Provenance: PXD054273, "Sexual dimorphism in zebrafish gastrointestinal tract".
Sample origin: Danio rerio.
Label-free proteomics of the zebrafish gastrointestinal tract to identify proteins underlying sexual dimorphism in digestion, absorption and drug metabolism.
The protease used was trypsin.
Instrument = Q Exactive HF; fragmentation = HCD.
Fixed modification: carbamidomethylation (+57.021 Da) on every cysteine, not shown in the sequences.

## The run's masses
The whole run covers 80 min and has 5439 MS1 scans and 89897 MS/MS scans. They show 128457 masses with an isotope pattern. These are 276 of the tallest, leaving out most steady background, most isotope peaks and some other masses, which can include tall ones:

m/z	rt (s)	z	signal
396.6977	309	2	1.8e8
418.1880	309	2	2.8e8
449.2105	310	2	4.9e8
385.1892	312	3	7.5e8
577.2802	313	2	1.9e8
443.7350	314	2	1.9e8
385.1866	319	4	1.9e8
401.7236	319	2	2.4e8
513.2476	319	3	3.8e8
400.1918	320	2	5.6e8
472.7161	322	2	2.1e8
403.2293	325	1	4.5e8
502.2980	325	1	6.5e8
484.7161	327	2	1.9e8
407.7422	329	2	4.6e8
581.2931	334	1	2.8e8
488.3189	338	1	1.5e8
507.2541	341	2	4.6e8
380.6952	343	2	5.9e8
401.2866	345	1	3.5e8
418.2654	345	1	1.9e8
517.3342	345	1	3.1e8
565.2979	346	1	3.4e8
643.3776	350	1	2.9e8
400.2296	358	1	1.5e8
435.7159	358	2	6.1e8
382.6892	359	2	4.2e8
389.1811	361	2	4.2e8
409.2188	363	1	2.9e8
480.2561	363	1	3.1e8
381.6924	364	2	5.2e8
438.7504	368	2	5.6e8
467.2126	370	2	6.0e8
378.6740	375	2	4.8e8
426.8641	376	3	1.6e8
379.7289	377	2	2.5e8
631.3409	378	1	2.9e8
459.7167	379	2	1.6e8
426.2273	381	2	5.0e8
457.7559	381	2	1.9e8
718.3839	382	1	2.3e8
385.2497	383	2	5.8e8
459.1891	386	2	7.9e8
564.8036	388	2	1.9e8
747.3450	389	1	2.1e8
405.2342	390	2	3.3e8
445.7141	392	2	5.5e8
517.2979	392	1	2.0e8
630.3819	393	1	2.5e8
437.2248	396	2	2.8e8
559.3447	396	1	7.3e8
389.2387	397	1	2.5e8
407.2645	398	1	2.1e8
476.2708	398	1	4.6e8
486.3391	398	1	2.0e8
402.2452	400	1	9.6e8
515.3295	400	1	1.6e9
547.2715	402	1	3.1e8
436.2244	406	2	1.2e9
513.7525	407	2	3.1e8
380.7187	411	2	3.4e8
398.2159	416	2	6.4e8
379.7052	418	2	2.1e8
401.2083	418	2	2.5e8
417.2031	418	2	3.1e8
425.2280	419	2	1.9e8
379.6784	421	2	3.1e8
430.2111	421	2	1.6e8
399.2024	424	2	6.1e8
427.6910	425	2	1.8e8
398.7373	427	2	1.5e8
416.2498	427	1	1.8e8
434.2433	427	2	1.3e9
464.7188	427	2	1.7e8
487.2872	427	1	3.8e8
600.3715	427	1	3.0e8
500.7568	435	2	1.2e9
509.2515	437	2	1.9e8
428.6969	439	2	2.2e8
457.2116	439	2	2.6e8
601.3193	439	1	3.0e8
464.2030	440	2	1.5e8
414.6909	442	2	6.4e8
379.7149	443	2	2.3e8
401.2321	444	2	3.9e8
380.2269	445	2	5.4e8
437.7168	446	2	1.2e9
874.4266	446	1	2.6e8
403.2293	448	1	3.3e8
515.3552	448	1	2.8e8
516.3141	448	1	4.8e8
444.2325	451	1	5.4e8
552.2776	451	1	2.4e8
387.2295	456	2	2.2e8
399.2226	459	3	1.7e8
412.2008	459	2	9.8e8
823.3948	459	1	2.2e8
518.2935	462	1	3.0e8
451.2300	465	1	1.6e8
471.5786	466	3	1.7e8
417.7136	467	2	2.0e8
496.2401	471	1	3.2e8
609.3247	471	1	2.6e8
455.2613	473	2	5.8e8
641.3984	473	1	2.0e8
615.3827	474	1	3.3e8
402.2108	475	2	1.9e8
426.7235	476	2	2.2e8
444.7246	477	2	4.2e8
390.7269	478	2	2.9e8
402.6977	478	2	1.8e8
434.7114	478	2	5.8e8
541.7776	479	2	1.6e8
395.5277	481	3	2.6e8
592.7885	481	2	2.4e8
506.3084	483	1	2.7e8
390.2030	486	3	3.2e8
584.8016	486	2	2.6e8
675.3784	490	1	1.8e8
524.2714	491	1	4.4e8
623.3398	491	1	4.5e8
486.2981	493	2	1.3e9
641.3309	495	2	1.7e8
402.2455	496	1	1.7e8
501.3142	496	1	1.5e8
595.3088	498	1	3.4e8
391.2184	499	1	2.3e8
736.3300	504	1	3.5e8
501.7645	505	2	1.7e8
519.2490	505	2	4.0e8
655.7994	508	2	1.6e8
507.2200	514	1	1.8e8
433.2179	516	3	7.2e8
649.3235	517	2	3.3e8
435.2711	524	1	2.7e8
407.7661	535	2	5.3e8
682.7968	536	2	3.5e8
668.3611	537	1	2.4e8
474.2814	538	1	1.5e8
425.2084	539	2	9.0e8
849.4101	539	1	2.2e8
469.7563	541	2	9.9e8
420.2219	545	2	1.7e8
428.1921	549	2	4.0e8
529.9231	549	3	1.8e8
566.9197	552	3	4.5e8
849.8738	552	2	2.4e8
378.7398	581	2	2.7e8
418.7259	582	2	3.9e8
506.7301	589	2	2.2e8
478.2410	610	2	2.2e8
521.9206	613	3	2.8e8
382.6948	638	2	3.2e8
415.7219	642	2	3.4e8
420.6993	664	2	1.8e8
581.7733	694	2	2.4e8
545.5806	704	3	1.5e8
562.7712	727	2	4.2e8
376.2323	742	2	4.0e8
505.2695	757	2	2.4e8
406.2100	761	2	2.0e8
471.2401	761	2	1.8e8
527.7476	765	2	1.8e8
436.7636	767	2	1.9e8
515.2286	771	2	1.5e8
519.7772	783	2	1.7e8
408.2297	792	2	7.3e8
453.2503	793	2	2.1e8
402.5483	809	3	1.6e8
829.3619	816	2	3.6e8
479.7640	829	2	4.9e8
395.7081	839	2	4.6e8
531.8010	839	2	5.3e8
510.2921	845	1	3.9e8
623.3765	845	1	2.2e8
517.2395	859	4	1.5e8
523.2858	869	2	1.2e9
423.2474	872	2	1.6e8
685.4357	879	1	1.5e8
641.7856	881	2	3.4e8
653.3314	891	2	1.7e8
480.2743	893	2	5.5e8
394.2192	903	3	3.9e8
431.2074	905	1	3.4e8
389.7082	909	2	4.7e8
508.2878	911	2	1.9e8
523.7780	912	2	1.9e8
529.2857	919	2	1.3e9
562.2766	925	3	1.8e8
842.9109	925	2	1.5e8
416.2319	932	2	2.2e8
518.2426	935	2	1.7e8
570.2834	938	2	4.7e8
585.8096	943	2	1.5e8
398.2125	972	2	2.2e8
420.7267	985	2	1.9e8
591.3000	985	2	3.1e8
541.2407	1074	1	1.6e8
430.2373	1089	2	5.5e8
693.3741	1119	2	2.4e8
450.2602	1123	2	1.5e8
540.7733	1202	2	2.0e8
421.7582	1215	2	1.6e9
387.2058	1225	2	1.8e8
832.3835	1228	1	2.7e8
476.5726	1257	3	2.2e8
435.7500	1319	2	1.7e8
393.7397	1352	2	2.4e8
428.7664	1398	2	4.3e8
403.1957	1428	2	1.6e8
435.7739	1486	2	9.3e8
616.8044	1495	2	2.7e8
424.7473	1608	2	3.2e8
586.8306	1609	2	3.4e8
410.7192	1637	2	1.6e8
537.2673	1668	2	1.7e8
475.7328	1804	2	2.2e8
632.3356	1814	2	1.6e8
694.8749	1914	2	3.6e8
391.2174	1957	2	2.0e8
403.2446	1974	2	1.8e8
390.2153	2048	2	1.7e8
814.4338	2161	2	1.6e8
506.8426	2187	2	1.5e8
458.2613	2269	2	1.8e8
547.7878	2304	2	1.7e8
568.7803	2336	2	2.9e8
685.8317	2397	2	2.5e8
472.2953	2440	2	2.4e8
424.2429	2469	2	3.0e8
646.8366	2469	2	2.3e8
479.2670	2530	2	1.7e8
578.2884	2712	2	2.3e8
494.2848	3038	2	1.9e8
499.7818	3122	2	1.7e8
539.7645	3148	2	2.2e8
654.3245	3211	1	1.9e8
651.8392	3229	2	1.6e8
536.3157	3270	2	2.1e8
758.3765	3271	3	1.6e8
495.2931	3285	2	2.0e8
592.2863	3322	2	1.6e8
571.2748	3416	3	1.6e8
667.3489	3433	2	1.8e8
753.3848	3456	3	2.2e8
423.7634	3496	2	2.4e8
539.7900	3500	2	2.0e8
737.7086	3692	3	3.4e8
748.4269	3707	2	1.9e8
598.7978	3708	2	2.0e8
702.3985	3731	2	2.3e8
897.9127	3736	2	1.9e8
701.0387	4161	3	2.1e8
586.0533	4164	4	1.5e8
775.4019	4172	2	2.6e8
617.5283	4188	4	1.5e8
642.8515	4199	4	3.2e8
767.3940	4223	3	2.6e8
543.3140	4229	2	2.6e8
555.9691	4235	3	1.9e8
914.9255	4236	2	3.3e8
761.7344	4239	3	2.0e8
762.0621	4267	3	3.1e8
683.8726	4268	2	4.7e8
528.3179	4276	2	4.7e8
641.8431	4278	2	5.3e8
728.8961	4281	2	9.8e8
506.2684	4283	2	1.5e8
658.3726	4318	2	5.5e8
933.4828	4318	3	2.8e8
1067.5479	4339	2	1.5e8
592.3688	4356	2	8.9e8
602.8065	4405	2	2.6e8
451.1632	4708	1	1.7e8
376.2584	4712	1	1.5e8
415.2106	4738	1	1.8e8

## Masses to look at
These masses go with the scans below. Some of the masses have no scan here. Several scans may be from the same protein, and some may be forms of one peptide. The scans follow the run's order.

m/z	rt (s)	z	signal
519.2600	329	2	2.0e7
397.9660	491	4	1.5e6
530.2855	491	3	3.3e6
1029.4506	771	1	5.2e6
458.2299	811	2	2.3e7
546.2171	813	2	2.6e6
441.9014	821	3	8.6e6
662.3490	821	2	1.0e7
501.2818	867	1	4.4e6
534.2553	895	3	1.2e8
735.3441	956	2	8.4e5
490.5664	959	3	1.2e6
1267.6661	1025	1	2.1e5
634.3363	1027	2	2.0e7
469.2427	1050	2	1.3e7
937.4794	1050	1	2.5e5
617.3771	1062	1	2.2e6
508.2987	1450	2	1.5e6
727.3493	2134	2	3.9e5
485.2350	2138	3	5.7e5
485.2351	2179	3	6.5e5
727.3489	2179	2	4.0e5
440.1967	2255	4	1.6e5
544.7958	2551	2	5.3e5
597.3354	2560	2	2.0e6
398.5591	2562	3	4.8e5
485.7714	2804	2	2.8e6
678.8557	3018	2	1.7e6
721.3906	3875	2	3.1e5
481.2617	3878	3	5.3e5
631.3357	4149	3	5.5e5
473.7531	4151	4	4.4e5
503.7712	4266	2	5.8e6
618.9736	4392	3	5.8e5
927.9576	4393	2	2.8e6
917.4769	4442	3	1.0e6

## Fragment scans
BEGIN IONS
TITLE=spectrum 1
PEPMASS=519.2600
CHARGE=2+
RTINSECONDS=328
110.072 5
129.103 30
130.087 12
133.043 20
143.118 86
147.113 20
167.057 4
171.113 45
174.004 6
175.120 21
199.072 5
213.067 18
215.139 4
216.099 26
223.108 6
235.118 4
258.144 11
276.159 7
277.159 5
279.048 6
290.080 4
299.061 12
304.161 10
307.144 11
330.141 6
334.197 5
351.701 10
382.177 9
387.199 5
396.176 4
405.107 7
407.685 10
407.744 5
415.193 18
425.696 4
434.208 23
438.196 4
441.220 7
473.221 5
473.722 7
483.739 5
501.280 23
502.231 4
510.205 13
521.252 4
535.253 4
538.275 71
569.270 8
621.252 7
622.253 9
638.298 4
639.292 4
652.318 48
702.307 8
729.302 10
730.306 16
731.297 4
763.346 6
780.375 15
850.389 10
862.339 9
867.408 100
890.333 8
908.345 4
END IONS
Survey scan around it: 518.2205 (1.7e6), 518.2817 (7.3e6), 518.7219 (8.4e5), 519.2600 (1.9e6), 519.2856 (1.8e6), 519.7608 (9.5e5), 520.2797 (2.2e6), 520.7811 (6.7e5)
First choice: AVSQNPHER (confidence 0.99)
Peak annotations: imm(H) (110.072), a2 (143.118), b2 (171.113), y1 (175.120), int SQ (216.099), int PH (235.118), b3 (258.144), y2 (304.161), int SQN (330.141), y6-NH3^2 (382.177), y7-NH3^2 (425.696), y7^2 (434.208), y3 (441.220), y8^2 (483.739), y4-NH3 (521.252), y4 (538.275), y5 (652.318), y6-NH3 (763.346), y6 (780.375), y7-NH3 (850.389), y7 (867.408)

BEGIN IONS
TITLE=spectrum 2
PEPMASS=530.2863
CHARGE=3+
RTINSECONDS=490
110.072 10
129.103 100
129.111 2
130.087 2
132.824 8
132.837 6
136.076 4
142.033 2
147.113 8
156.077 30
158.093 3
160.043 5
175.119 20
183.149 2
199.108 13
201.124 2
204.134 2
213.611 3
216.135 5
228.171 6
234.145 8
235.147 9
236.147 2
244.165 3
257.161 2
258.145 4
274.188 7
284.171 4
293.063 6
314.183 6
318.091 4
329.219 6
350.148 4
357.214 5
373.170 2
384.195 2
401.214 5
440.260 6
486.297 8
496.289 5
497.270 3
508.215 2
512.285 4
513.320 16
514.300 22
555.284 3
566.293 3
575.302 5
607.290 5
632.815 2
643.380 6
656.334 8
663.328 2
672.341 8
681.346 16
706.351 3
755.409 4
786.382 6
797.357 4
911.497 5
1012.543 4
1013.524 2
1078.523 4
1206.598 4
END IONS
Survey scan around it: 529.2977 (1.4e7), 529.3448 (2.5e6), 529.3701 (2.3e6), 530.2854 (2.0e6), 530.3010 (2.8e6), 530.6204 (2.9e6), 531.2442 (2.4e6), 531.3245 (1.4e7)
First choice: VKPDHTGVVTDGVKH (confidence 0.99)
Peak annotations: imm(H) (110.072), y1 (156.077), b2 (228.171), int TGV (258.145), y2 (284.171), int PDH (350.148), int TGVV (357.214), int VTDG (373.170), y4 (440.260), int PDHTG (508.215), y5 (555.284), b11-H2O^2 (566.293), b11^2 (575.302), y12^2 (632.815), y6 (656.334), y13-H2O^2 (672.341), y13^2 (681.346), y7 (755.409), y9 (911.497), y10 (1012.543), b12 (1206.598)

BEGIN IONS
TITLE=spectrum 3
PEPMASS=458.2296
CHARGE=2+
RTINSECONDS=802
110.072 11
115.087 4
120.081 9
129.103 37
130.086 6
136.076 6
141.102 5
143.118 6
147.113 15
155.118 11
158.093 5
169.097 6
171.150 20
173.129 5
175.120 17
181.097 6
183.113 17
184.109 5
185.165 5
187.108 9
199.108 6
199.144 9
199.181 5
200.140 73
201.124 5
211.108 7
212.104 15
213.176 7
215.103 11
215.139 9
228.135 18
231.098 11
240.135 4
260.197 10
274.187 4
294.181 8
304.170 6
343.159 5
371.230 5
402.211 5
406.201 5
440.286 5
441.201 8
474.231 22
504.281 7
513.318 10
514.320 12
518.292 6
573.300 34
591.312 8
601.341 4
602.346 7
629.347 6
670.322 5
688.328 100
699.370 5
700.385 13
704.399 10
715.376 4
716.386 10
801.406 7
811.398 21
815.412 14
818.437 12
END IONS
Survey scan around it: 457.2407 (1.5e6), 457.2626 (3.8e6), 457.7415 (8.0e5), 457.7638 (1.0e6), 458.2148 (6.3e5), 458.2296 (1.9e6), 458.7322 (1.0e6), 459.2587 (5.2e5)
First choice: NPQNSDIK (confidence 0.30)
Peak annotations: y1-H2O (129.103), y1-NH3 (130.086), y1 (147.113), a2 (184.109), b2 (212.104), y2 (260.197), y7 (801.406)

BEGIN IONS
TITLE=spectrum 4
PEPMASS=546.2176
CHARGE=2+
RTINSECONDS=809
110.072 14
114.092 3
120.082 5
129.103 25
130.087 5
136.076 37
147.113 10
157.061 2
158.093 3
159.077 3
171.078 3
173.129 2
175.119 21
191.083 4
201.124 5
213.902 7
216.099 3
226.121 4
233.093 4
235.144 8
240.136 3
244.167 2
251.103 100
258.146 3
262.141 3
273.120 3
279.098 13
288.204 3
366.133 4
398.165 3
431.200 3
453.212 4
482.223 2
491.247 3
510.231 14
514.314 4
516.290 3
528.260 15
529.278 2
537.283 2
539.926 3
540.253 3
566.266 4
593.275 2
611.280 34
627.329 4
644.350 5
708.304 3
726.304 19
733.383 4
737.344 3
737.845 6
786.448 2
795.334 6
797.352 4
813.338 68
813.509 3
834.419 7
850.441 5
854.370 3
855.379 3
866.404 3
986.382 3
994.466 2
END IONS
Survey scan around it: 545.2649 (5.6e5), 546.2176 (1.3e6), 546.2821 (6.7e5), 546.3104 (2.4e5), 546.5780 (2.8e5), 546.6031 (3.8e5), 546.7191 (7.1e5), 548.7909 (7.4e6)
First choice: DYSDTGYDR (confidence 0.99)
Peak annotations: imm(Y) (136.076), y1-NH3 (158.093), int TG (159.077), y1 (175.119), a2 (251.103), y2-NH3 (273.120), b2 (279.098), b3 (366.133), y7-H2O^2 (398.165), y3 (453.212), y4 (510.231), y5-H2O (593.275), y5 (611.280), y6 (726.304), y7-H2O (795.334), y7 (813.338)

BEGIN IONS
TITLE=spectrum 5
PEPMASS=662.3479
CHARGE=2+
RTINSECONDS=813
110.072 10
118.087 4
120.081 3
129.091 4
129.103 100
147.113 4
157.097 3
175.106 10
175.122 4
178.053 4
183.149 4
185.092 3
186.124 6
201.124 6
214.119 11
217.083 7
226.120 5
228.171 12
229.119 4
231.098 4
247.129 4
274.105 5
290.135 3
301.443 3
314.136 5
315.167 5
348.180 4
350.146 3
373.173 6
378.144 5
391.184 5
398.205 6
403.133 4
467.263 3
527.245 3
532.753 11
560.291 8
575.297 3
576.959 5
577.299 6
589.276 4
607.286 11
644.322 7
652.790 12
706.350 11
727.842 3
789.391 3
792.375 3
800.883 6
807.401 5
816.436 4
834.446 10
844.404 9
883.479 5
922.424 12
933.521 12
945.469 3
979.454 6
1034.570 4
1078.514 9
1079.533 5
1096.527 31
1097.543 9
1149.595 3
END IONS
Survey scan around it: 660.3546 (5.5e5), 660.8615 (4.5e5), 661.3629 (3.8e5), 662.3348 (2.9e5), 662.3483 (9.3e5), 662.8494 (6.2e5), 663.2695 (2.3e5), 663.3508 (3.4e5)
Compared with scan 2, this peptide measures about 265.16 Da lighter. The peaks in common include scan 2's b2 and b11^2. Shifted by that mass: that scan's y4 to 175.106 (y2 here), y5 to 290.135 (y3 here), y6 to 391.184 (y4 here).
First choice: VKPDHTGVVTDGV (confidence 0.99)
Peak annotations: imm(H) (110.072), y1 (118.087), y2-H2O (157.097), y2 (175.106), b2 (228.171), int TDG (274.105), y3 (290.135), int PDH (350.146), y4-H2O (373.173), y4 (391.184), b9^2 (467.263), b5-NH3 (560.291), b11^2 (575.297), b5 (577.299), int PDHTGV (607.286), b8-H2O (816.436), b8 (834.446), b9 (933.521), b10 (1034.570), y11-H2O (1078.514), y11 (1096.527), b11 (1149.595)

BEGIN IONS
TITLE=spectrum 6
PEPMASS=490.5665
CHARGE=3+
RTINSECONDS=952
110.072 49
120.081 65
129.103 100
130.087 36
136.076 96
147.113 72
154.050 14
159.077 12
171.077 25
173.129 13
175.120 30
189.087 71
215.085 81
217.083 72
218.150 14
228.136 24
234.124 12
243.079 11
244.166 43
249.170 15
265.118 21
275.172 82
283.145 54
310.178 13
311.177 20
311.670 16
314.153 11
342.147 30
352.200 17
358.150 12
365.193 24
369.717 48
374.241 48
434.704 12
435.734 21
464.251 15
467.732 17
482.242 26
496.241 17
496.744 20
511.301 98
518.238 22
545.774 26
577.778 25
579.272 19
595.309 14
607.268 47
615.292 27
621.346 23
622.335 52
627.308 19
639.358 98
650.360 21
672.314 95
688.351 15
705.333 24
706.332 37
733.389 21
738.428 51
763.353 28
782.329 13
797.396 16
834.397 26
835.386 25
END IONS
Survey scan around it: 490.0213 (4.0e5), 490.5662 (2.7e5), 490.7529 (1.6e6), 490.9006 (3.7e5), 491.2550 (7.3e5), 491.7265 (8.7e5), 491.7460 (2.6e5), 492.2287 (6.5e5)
First choice: SEVYGHM(+15.99)QAYIR (confidence 0.99)
Peak annotations: imm(H) (110.072), imm(Y) (136.076), y1 (175.120), a2 (189.087), b2 (217.083), y7-CH4SO^2 (435.734), y7^2 (467.732), y8^2 (496.241), y8^2 isotope (496.744), y9-CH4SO^2 (545.774), y9^2 (577.778), y10-CH4SO^2 (595.309), y10^2 (627.308), y5 (650.360), y6 (797.396)

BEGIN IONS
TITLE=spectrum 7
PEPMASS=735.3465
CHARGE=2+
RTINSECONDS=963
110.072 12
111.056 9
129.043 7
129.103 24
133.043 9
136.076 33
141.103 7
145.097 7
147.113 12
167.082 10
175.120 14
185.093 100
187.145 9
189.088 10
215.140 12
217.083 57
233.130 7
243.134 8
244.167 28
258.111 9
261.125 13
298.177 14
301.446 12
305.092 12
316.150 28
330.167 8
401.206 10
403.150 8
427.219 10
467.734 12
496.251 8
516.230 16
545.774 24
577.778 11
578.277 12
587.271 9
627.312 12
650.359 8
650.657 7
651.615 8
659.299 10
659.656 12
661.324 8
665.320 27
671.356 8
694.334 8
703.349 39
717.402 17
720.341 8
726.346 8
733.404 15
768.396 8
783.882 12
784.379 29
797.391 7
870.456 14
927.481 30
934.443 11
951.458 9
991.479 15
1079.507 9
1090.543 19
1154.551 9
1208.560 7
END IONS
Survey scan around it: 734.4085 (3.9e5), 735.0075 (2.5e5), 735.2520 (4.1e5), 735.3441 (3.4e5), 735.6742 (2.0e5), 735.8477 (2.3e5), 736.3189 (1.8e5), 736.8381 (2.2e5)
The same neutral mass as scan 6, at another charge and at about the same time. Recurring here: scan 6's b2, y1, y5, y6, y7^2, y8^2, y9^2 and y10^2.
First choice: SEVYGHM(+15.99)QAYIR (confidence 0.99)
Peak annotations: imm(H) (110.072), imm(Y) (136.076), y1 (175.120), a2 (189.088), b2 (217.083), b3 (316.150), y7^2 (467.734), y8^2 (496.251), y9-CH4SO^2 (545.774), y9^2 (577.778), y9^2 isotope (578.277), y10^2 (627.312), y5 (650.359), parent-CH4SO^2 (703.349), parent-H2O^2 (726.346), y6-CH4SO (733.404), y6 (797.391), y7-CH4SO (870.456), y8-CH4SO (927.481), y7 (934.443), y8 (991.479), y9-CH4SO (1090.543), y9 (1154.551)

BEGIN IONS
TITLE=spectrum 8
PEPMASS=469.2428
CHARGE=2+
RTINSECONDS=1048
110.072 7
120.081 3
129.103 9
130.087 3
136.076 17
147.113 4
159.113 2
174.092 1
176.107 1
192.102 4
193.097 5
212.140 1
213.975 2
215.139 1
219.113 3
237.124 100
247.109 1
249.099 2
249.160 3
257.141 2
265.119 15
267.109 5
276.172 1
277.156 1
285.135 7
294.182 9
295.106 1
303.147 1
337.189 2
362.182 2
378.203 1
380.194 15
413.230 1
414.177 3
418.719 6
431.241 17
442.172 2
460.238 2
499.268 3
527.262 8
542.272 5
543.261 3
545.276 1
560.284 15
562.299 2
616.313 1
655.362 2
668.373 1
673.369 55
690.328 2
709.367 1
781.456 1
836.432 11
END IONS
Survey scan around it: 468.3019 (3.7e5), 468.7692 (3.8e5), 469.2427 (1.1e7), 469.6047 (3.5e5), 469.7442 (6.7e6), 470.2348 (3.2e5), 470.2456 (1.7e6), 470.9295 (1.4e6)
First choice: TYLEHFK (confidence 0.99)
Peak annotations: imm(H) (110.072), imm(F) (120.081), y1-H2O (129.103), y1-NH3 (130.087), imm(Y) (136.076), y1 (147.113), a2 (237.124), b2-H2O (247.109), int EH-H2O (249.099), int HF-CO (257.141), b2 (265.119), int EH (267.109), y2-H2O (276.172), y2-NH3 (277.156), int HF (285.135), y2 (294.182), y5^2 (337.189), int LEH-H2O (362.182), b3 (378.203), int LEH (380.194), y3-H2O (413.230), int EHF (414.177), y6^2 (418.719), y3 (431.241), parent-H2O^2 (460.238), int LEHF (527.262), y4-H2O (542.272), y4-NH3 (543.261), y4 (560.284), y5-H2O (655.362), y5 (673.369), y6 (836.432)

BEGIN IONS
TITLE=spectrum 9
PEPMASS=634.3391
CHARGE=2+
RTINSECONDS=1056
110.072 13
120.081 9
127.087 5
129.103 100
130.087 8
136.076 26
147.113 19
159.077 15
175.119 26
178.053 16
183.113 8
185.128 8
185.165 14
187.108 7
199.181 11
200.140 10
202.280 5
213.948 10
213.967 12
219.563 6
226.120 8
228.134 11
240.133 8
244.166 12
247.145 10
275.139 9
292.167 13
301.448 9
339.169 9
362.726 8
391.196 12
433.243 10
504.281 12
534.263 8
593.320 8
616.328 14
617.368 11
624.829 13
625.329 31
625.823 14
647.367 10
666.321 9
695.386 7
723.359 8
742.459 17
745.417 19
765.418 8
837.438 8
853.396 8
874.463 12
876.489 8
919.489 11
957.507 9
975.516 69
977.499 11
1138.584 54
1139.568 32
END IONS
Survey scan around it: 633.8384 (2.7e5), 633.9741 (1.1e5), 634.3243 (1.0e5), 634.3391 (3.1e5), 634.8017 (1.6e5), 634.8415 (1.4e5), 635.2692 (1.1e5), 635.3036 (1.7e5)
First choice: KYTEQLISER picked at isotope +1 (confidence 0.99)
Peak annotations: imm(Y) (136.076), y1 (175.119), b2-NH3 (275.139), b2 (292.167), y3 (391.196), y4 (504.281), y5 (617.368), parent-H2O^2 (624.829), parent-NH3^2 (625.329), y6 (745.417), y7 (874.463), b7 (876.489), y8-H2O (957.507), y8 (975.516), y9 (1138.584)

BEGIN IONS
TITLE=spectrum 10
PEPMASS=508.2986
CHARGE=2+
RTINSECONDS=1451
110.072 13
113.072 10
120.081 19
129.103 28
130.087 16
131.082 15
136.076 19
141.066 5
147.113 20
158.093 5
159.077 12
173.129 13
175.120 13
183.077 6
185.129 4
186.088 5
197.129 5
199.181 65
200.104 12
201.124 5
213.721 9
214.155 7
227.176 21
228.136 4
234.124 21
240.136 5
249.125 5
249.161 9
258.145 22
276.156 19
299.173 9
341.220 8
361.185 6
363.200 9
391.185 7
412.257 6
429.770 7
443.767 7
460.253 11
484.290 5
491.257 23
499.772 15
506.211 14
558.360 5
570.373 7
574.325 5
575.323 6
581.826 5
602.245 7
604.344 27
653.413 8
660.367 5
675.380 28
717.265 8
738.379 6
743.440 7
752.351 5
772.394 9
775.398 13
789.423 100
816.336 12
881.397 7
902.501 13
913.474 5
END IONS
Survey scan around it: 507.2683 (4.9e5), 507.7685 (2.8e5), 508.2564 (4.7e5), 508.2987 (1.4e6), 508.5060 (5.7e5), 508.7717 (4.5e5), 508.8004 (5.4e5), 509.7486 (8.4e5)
First choice: LLNALQTSR (confidence 0.99)
Peak annotations: y1-NH3 (158.093), y1 (175.120), a2 (199.181), b2 (227.176), int LNA (299.173), b3 (341.220), y3 (363.200), b4 (412.257), y4 (491.257), y5 (604.344), y6 (675.380), y7-NH3 (772.394), y7 (789.423), y8 (902.501)

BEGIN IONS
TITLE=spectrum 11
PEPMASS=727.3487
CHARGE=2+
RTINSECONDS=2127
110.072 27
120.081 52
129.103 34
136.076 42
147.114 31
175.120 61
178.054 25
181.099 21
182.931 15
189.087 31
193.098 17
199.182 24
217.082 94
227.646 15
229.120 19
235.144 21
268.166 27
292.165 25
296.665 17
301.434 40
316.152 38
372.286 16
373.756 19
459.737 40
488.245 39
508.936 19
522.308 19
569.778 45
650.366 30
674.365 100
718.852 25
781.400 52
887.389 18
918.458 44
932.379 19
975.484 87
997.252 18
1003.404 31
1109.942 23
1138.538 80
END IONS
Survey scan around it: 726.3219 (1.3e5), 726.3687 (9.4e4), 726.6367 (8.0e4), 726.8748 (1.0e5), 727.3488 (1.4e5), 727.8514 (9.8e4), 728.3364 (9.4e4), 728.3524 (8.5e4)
Against scan 6, this peptide measures about 15.99 Da lighter. The peaks in common include that scan's b2, y1 and y5. Shifted by that mass, divided by the ion's charge: scan 6's y6 to 781.400, y7^2 to 459.737, y8^2 to 488.245, y9^2 to 569.778.
First choice: SEVYGHMQAYIR (confidence 0.99)
Peak annotations: imm(H) (110.072), imm(Y) (136.076), y1 (175.120), a2 (189.087), b2 (217.082), int EV (229.120), b3 (316.152), y7^2 (459.737), y8^2 (488.245), y4 (522.308), y9^2 (569.778), y5 (650.366), y6 (781.400), y7 (918.458), b8 (932.379), y8 (975.484), y9 (1138.538)

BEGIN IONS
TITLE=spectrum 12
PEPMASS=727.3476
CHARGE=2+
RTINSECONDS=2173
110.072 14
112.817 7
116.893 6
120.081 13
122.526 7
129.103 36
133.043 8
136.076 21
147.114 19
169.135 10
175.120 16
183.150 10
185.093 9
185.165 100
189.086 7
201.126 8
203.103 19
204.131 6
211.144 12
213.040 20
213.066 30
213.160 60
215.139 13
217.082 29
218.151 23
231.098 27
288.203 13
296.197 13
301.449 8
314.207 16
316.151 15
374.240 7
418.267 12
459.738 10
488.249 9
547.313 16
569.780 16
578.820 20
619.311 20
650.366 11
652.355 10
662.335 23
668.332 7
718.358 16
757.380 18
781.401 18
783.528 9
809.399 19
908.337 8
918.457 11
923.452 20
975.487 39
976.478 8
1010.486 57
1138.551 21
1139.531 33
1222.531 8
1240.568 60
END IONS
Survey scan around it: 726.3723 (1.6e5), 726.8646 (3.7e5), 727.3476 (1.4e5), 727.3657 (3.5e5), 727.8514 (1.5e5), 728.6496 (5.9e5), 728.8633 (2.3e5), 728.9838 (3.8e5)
Same precursor as scan 11. Recurring here: scan 11's y5, y6, y7, y7^2, y8, y8^2, y9 and y9^2.
First choice: SEVYGHMQAYIR (confidence 0.99)
Peak annotations: imm(H) (110.072), imm(Y) (136.076), y1 (175.120), a2 (189.086), b2 (217.082), y2 (288.203), b3 (316.151), y7^2 (459.738), y8^2 (488.249), y9^2 (569.780), y10^2 (619.311), y5 (650.366), y6 (781.401), y7 (918.457), y8 (975.487), y9 (1138.551)

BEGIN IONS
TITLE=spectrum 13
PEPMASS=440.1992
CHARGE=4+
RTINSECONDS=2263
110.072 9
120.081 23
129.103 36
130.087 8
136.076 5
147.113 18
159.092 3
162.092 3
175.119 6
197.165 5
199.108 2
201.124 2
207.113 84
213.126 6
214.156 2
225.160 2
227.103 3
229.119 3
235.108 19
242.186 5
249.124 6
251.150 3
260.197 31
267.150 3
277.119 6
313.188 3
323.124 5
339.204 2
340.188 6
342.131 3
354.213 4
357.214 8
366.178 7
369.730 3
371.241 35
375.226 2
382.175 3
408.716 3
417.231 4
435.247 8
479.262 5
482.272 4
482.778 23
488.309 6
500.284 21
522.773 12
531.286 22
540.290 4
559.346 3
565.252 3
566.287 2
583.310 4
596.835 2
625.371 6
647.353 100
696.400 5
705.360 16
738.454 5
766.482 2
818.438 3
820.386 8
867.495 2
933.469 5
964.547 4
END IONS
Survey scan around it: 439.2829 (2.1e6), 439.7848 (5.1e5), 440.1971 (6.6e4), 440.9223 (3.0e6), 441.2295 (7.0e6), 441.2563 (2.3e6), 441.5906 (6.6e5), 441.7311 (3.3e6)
First choice: not identified
A peptide near this m/z would explain some peaks: KLDPELHLDIK [z=3] - y1 (147.113), b2 (242.186), y2 (260.197), b3 (357.214), y3 (375.226), y4 (488.309), b5 (583.310), y5 (625.371), y6 (738.454), y7 (867.495), y8 (964.547)

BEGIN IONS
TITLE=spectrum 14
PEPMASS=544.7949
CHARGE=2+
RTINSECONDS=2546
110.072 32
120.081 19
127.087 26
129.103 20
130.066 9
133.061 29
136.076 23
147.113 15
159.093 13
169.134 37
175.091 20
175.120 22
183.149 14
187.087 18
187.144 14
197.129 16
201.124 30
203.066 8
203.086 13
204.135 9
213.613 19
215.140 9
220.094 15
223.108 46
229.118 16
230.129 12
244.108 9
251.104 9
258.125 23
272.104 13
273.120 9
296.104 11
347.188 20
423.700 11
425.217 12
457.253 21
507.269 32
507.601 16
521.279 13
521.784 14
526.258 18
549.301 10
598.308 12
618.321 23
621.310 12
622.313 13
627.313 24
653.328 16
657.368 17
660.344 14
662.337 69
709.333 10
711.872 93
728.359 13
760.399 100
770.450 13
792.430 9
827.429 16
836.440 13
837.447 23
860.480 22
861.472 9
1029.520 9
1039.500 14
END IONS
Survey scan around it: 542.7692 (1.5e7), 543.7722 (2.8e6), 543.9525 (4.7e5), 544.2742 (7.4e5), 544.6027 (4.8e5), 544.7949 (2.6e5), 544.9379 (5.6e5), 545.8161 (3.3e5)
First choice: VETVEDLVGK (confidence 0.90)
Peak annotations: y1-H2O (129.103), y1 (147.113), a2 (201.124), y2 (204.135), b2 (229.118), y8 (860.480)

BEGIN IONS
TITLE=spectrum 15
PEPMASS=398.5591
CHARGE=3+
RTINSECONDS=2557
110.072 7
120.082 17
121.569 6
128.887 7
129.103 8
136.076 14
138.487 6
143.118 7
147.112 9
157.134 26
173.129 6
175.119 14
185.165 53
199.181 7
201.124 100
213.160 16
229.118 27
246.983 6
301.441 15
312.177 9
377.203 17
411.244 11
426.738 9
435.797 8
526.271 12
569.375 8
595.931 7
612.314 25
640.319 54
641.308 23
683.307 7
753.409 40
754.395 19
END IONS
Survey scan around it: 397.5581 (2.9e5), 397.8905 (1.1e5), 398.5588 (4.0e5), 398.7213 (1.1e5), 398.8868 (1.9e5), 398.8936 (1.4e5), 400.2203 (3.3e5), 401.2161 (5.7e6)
First choice: DLIVLNDVHR (confidence 0.99)
Peak annotations: imm(H) (110.072), y1 (175.119), int IV-CO (185.165), a2 (201.124), int IV (213.160), b2 (229.118), y2 (312.177), y6^2 (377.203), y3 (411.244), y7^2 (426.738), y4 (526.271), y5 (640.319)

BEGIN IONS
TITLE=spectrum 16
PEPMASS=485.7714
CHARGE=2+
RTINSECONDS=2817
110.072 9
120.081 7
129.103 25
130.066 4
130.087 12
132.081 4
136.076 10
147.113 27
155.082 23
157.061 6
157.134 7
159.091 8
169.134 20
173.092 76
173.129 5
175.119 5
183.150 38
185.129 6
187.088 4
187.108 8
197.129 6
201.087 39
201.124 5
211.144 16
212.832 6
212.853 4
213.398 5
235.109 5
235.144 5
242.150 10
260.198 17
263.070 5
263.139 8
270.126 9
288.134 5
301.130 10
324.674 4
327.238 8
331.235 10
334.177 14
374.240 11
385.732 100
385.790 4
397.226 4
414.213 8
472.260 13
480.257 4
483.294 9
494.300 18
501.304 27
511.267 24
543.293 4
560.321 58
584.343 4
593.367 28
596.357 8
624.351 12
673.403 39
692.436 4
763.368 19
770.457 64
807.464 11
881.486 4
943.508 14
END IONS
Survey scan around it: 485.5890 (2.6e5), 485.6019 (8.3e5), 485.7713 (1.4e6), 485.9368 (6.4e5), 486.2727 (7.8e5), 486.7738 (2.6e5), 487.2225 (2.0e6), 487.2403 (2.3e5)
First choice: AEPLWNIK (confidence 0.99)
Peak annotations: y1-H2O (129.103), y1-NH3 (130.087), y1 (147.113), imm(W) (159.091), a2 (173.092), int PL-CO (183.150), b2 (201.087), int PL (211.144), y2 (260.198), int WN (301.130), y3 (374.240), y6^2 (385.732), int PLW (397.226), int LWN (414.213), int PLWN (511.267), y4-NH3 (543.293), y4 (560.321), int PLWNI (624.351), y5 (673.403), y6 (770.457), y7-H2O (881.486)

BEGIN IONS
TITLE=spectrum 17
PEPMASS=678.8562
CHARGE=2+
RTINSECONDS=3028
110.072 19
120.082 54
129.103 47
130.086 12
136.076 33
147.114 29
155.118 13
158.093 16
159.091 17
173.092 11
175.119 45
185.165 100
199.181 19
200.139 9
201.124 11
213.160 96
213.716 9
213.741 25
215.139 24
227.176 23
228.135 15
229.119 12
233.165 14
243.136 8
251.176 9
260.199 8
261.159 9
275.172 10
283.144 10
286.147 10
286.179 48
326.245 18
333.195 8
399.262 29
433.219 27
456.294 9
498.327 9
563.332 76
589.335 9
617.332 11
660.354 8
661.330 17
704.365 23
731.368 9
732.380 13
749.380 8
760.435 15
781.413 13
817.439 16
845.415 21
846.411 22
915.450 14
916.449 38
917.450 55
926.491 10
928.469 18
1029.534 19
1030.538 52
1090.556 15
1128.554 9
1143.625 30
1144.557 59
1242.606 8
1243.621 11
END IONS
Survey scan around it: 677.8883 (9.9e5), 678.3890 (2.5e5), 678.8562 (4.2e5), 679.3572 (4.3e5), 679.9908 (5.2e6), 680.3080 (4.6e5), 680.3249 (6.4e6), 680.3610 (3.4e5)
First choice: IVSEFTYIEQK (confidence 0.99)
Peak annotations: imm(F) (120.082), y1-H2O (129.103), y1-NH3 (130.086), imm(Y) (136.076), y1 (147.114), a2 (185.165), b2 (213.160), y2 (275.172), y6 (781.413), y9 (1144.557), y10 (1243.621)

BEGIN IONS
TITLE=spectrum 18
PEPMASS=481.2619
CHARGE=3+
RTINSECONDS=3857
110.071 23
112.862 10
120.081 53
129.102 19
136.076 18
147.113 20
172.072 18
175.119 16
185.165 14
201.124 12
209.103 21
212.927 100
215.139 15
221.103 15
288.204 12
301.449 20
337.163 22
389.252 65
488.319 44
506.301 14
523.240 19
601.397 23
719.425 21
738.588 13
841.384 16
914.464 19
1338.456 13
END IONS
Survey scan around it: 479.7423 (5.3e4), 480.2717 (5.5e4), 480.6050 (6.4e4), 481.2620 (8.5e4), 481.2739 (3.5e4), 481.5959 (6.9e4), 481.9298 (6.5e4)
First choice: AHQWFGNLVTIR (confidence 0.99)
Peak annotations: imm(H) (110.071), imm(F) (120.081), int GN (172.072), y1 (175.119), int VT (201.124), b2 (209.103), int TI (215.139), y2 (288.204), b3 (337.163), y3 (389.252), y4 (488.319), b4 (523.240), y5 (601.397), b7 (841.384)

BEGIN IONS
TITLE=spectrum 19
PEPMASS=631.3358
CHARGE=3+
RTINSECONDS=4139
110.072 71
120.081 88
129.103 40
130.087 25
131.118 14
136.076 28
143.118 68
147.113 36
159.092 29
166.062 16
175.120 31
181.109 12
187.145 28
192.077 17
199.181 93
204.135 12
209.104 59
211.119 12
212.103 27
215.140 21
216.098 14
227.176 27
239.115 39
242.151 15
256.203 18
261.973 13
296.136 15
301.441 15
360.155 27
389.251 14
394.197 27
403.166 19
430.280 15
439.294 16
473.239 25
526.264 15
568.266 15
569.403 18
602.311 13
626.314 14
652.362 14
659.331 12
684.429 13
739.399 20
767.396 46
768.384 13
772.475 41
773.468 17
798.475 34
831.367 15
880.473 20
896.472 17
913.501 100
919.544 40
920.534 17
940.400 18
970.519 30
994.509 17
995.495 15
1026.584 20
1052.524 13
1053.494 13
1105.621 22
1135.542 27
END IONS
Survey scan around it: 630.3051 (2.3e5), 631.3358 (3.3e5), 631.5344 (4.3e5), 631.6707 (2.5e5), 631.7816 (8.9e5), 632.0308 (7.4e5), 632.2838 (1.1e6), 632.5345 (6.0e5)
Compared with scan 18, the neutral mass is about 450.22 Da heavier. Recurring here: scan 18's b2, y1 and y3.
First choice: AHELAHQWFGNLVTIR (confidence 0.90)
Peak annotations: imm(H) (110.072), imm(F) (120.081), imm(W) (159.092), y1 (175.120), a2 (181.109), b2 (209.104), y3 (389.251), b7^2 (394.197), b6 (659.331), y7 (772.475), y8 (919.544), y9 (1105.621)

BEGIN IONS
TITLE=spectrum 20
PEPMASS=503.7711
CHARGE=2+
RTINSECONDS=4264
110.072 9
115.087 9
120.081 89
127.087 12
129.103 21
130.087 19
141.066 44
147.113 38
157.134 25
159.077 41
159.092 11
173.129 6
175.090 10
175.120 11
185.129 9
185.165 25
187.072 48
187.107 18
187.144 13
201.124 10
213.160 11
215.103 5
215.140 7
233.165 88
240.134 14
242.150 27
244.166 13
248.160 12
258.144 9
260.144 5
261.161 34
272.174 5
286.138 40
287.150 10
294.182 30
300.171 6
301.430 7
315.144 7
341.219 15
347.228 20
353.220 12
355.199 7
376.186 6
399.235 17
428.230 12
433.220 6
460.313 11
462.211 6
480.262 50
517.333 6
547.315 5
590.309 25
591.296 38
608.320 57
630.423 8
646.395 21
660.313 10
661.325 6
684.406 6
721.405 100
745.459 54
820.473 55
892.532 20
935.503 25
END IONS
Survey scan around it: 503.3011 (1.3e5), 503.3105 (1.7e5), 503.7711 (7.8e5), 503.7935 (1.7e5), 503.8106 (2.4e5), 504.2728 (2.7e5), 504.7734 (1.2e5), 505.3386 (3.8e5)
First choice: ADVLQWFK (confidence 0.99)
Peak annotations: imm(F) (120.081), y1-H2O (129.103), y1-NH3 (130.087), y1 (147.113), a2 (159.077), imm(W) (159.092), int VL-CO (185.165), b2 (187.072), int DV-CO (187.107), int VL (213.160), int DV (215.103), int LQ (242.150), a3 (258.144), b3 (286.138), int QW-CO (287.150), y2 (294.182), int QW (315.144), int VLQ (341.219), int LQW (428.230), int QWF (462.211), y3 (480.262), y4-H2O (590.309), y4-NH3 (591.296), y4 (608.320), y5 (721.405), y6 (820.473), y7 (935.503)
Looks chimeric with: LFVWIVTK [z=2] - y2 (248.160), b2 (261.161), y3 (347.228), y4 (460.313), y5 (646.395), y6 (745.459), y7 (892.532)

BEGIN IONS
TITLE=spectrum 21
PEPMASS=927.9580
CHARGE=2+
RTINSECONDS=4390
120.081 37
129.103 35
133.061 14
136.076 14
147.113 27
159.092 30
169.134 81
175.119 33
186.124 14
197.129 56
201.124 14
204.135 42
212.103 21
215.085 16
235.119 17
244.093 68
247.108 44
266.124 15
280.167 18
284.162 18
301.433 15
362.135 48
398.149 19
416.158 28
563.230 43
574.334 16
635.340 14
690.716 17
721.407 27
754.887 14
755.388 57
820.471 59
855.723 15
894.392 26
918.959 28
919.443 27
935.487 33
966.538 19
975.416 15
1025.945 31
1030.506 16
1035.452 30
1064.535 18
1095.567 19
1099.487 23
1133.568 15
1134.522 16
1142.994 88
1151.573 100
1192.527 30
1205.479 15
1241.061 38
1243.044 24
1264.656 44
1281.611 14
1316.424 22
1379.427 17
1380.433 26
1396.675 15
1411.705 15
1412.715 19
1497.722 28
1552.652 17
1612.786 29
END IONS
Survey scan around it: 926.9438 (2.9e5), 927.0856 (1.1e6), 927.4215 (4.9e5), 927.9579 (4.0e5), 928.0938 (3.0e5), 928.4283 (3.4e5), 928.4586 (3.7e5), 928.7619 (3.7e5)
First choice: M(+15.99)LS(-18.01)NFLSEDVFTQGLR (confidence 0.80)
Peak annotations: imm(F) (120.081), y1 (175.119), b2-CH4SO (197.129), y5 (574.334), y6 (721.407), y13-NH3^2 (754.887), y7 (820.471), parent-H2O^2 (918.959), parent-NH3^2 (919.443), y8 (935.487), b9 (1035.452), y9 (1064.535), y10-H2O (1133.568), b10 (1134.522), y10 (1151.573), y11 (1264.656), y12 (1411.705), y12 isotope (1412.715)

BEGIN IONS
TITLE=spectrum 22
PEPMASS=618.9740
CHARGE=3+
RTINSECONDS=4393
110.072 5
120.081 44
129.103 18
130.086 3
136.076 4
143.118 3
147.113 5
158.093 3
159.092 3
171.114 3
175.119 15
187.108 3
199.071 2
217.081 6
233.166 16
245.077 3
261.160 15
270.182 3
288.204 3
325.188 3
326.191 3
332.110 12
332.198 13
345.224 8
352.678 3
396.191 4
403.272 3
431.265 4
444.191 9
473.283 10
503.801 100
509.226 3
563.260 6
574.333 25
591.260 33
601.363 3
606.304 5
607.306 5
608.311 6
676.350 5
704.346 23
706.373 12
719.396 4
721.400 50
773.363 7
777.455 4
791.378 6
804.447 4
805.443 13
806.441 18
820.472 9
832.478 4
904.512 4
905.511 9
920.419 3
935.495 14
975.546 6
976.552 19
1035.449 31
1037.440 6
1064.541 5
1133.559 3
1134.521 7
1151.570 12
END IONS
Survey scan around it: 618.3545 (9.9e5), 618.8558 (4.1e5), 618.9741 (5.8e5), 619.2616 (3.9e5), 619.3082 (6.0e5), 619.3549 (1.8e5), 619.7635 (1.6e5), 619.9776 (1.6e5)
First choice: M(+15.99)LS(-18.01)NFLSEDVFTQGLR (confidence 0.85)
Peak annotations: imm(F) (120.081), int GL-CO (143.118), y1-NH3 (158.093), int GL (171.114), y1 (175.119), int SE-H2O (199.071), int SE (217.081), int FL-CO (233.166), int ED (245.077), int FL (261.160), y2 (288.204), int SED (332.110), y3 (345.224), b4 (444.191), y4 (473.283), y5 (574.333), b5 (591.260), a6 (676.350), b6 (704.346), y12^2 (706.373), y6 (721.400), b7-H2O (773.363), b7 (791.378), y7 (820.472), b8 (920.419), y8 (935.495), b9 (1035.449), y9 (1064.541), y10-H2O (1133.559), b10 (1134.521), y10 (1151.570)

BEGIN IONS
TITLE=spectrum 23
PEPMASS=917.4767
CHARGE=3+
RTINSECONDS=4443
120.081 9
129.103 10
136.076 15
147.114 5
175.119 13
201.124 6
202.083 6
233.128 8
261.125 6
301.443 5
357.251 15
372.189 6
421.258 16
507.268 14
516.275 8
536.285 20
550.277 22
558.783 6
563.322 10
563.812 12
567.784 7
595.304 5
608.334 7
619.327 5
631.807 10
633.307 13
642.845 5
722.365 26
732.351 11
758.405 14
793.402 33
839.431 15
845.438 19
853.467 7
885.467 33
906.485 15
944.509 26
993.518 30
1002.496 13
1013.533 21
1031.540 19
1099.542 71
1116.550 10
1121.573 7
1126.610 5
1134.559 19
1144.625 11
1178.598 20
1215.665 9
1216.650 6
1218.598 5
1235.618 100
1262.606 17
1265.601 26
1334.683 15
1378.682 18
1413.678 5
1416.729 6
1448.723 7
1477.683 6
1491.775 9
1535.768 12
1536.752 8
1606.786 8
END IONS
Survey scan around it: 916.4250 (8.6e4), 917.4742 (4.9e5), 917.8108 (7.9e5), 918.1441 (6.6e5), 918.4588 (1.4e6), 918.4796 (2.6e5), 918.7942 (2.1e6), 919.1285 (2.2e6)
First choice: KQDATSTIVSIASNVGGQSLAWDFVR (confidence 0.99)
Peak annotations: imm(F) (120.081), y1 (175.119), int SI (201.124), int SN (202.083), b3 (372.189), y3 (421.258), b10-H2O^2 (507.268), b10^2 (516.275), y4 (536.285), b11-H2O^2 (563.812), b12^2 (608.334), b13-H2O^2 (642.845), y5 (722.365), b7 (732.351), b15^2 (758.405), y6 (793.402), b8 (845.438), y7 (906.485), b9 (944.509), y8 (993.518), b10-H2O (1013.533), b10 (1031.540), y9 (1121.573), b11-H2O (1126.610), b11 (1144.625), y10 (1178.598), b12 (1215.665), y11-NH3 (1218.598), y11 (1235.618), y12 (1334.683), b14 (1416.729), y13 (1448.723), y14 (1535.768), y15 (1606.786)
Looks chimeric with: AFLSIHSYSQMLLYPYGYTQTAAK [z=3] - y1 (147.114), y8 (839.431), y9 (1002.496), y10 (1099.542), b10 (1134.559), y11 (1262.606), b11 (1265.601), b12 (1378.682), b13 (1491.775)

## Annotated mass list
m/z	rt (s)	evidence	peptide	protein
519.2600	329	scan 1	AVSQNPHER	ndufa5
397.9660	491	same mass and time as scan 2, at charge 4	VKPDHTGVVTDGVKH	etfb
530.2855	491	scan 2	VKPDHTGVVTDGVKH	etfb
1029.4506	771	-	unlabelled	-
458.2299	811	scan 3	NPQNSDIK (only a guess)	-
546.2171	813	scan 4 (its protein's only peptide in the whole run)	DYSDTGYDR	Uncharacterized protein (A0AC58HPV3) (rests on one peptide)
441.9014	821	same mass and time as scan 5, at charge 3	VKPDHTGVVTDGV	etfb
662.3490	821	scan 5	VKPDHTGVVTDGV	etfb
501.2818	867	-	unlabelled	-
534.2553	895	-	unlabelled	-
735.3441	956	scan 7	SEVYGHM(+15.99)QAYIR	anpepb.1
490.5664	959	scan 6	SEVYGHM(+15.99)QAYIR	anpepb.1
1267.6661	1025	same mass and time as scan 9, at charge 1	KYTEQLISER picked at isotope +1	ndufa5
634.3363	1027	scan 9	KYTEQLISER picked at isotope +1	ndufa5
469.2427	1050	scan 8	TYLEHFK	anpepb.1
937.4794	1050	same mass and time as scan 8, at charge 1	TYLEHFK	anpepb.1
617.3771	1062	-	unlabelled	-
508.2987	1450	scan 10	LLNALQTSR	anpepb.1
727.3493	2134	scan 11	SEVYGHMQAYIR	anpepb.1
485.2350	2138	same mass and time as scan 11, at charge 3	SEVYGHMQAYIR	anpepb.1
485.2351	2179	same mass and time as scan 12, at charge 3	SEVYGHMQAYIR	anpepb.1
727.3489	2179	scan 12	SEVYGHMQAYIR	anpepb.1
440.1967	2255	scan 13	unlabelled	-
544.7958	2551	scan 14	VETVEDLVGK	etfb
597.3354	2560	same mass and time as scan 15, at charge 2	DLIVLNDVHR	anpepb.1
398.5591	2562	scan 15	DLIVLNDVHR	anpepb.1
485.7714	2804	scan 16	AEPLWNIK	anpepb.1
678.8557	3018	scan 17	IVSEFTYIEQK	anpepb.1
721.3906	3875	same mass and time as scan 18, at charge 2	AHQWFGNLVTIR	anpepb.1
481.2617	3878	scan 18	AHQWFGNLVTIR	anpepb.1
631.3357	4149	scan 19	AHELAHQWFGNLVTIR	anpepb.1
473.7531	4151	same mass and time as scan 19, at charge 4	AHELAHQWFGNLVTIR	anpepb.1
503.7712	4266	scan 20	ADVLQWFK	anpepb.1
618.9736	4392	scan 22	M(+15.99)LS(-18.01)NFLSEDVFTQGLR	anpepb.1
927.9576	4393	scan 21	M(+15.99)LS(-18.01)NFLSEDVFTQGLR (uncertain)	anpepb.1, if the peptide is right
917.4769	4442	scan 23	KQDATSTIVSIASNVGGQSLAWDFVR	anpepb.1

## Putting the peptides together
- Scans 1 and 9: 2 peptides of NADH dehydrogenase [ubiquinone] 1 alpha subcomplex subunit 5 (ndufa5, Q5BJA2). These scans cover residues 15-23 and 46-55 of its 116 residues.
- Scans 2, 5 and 14: 3 peptides of Electron transfer flavoprotein subunit beta (etfb, Q7ZV76). These scans cover residues 21-35 and 238-247 of its 254 residues.
- Scans 6, 7, 8, 10, 11, 12, 15, 16, 17, 18, 19, 20, 22 and 23: 11 peptides of Aminopeptidase (anpepb.1, A4FUN4). These scans cover residues 283-293, 386-401, 424-441, 485-507, 640-648, 710-721, 853-878 and 953-960 of its 965 residues. Scan 21 may belong here too.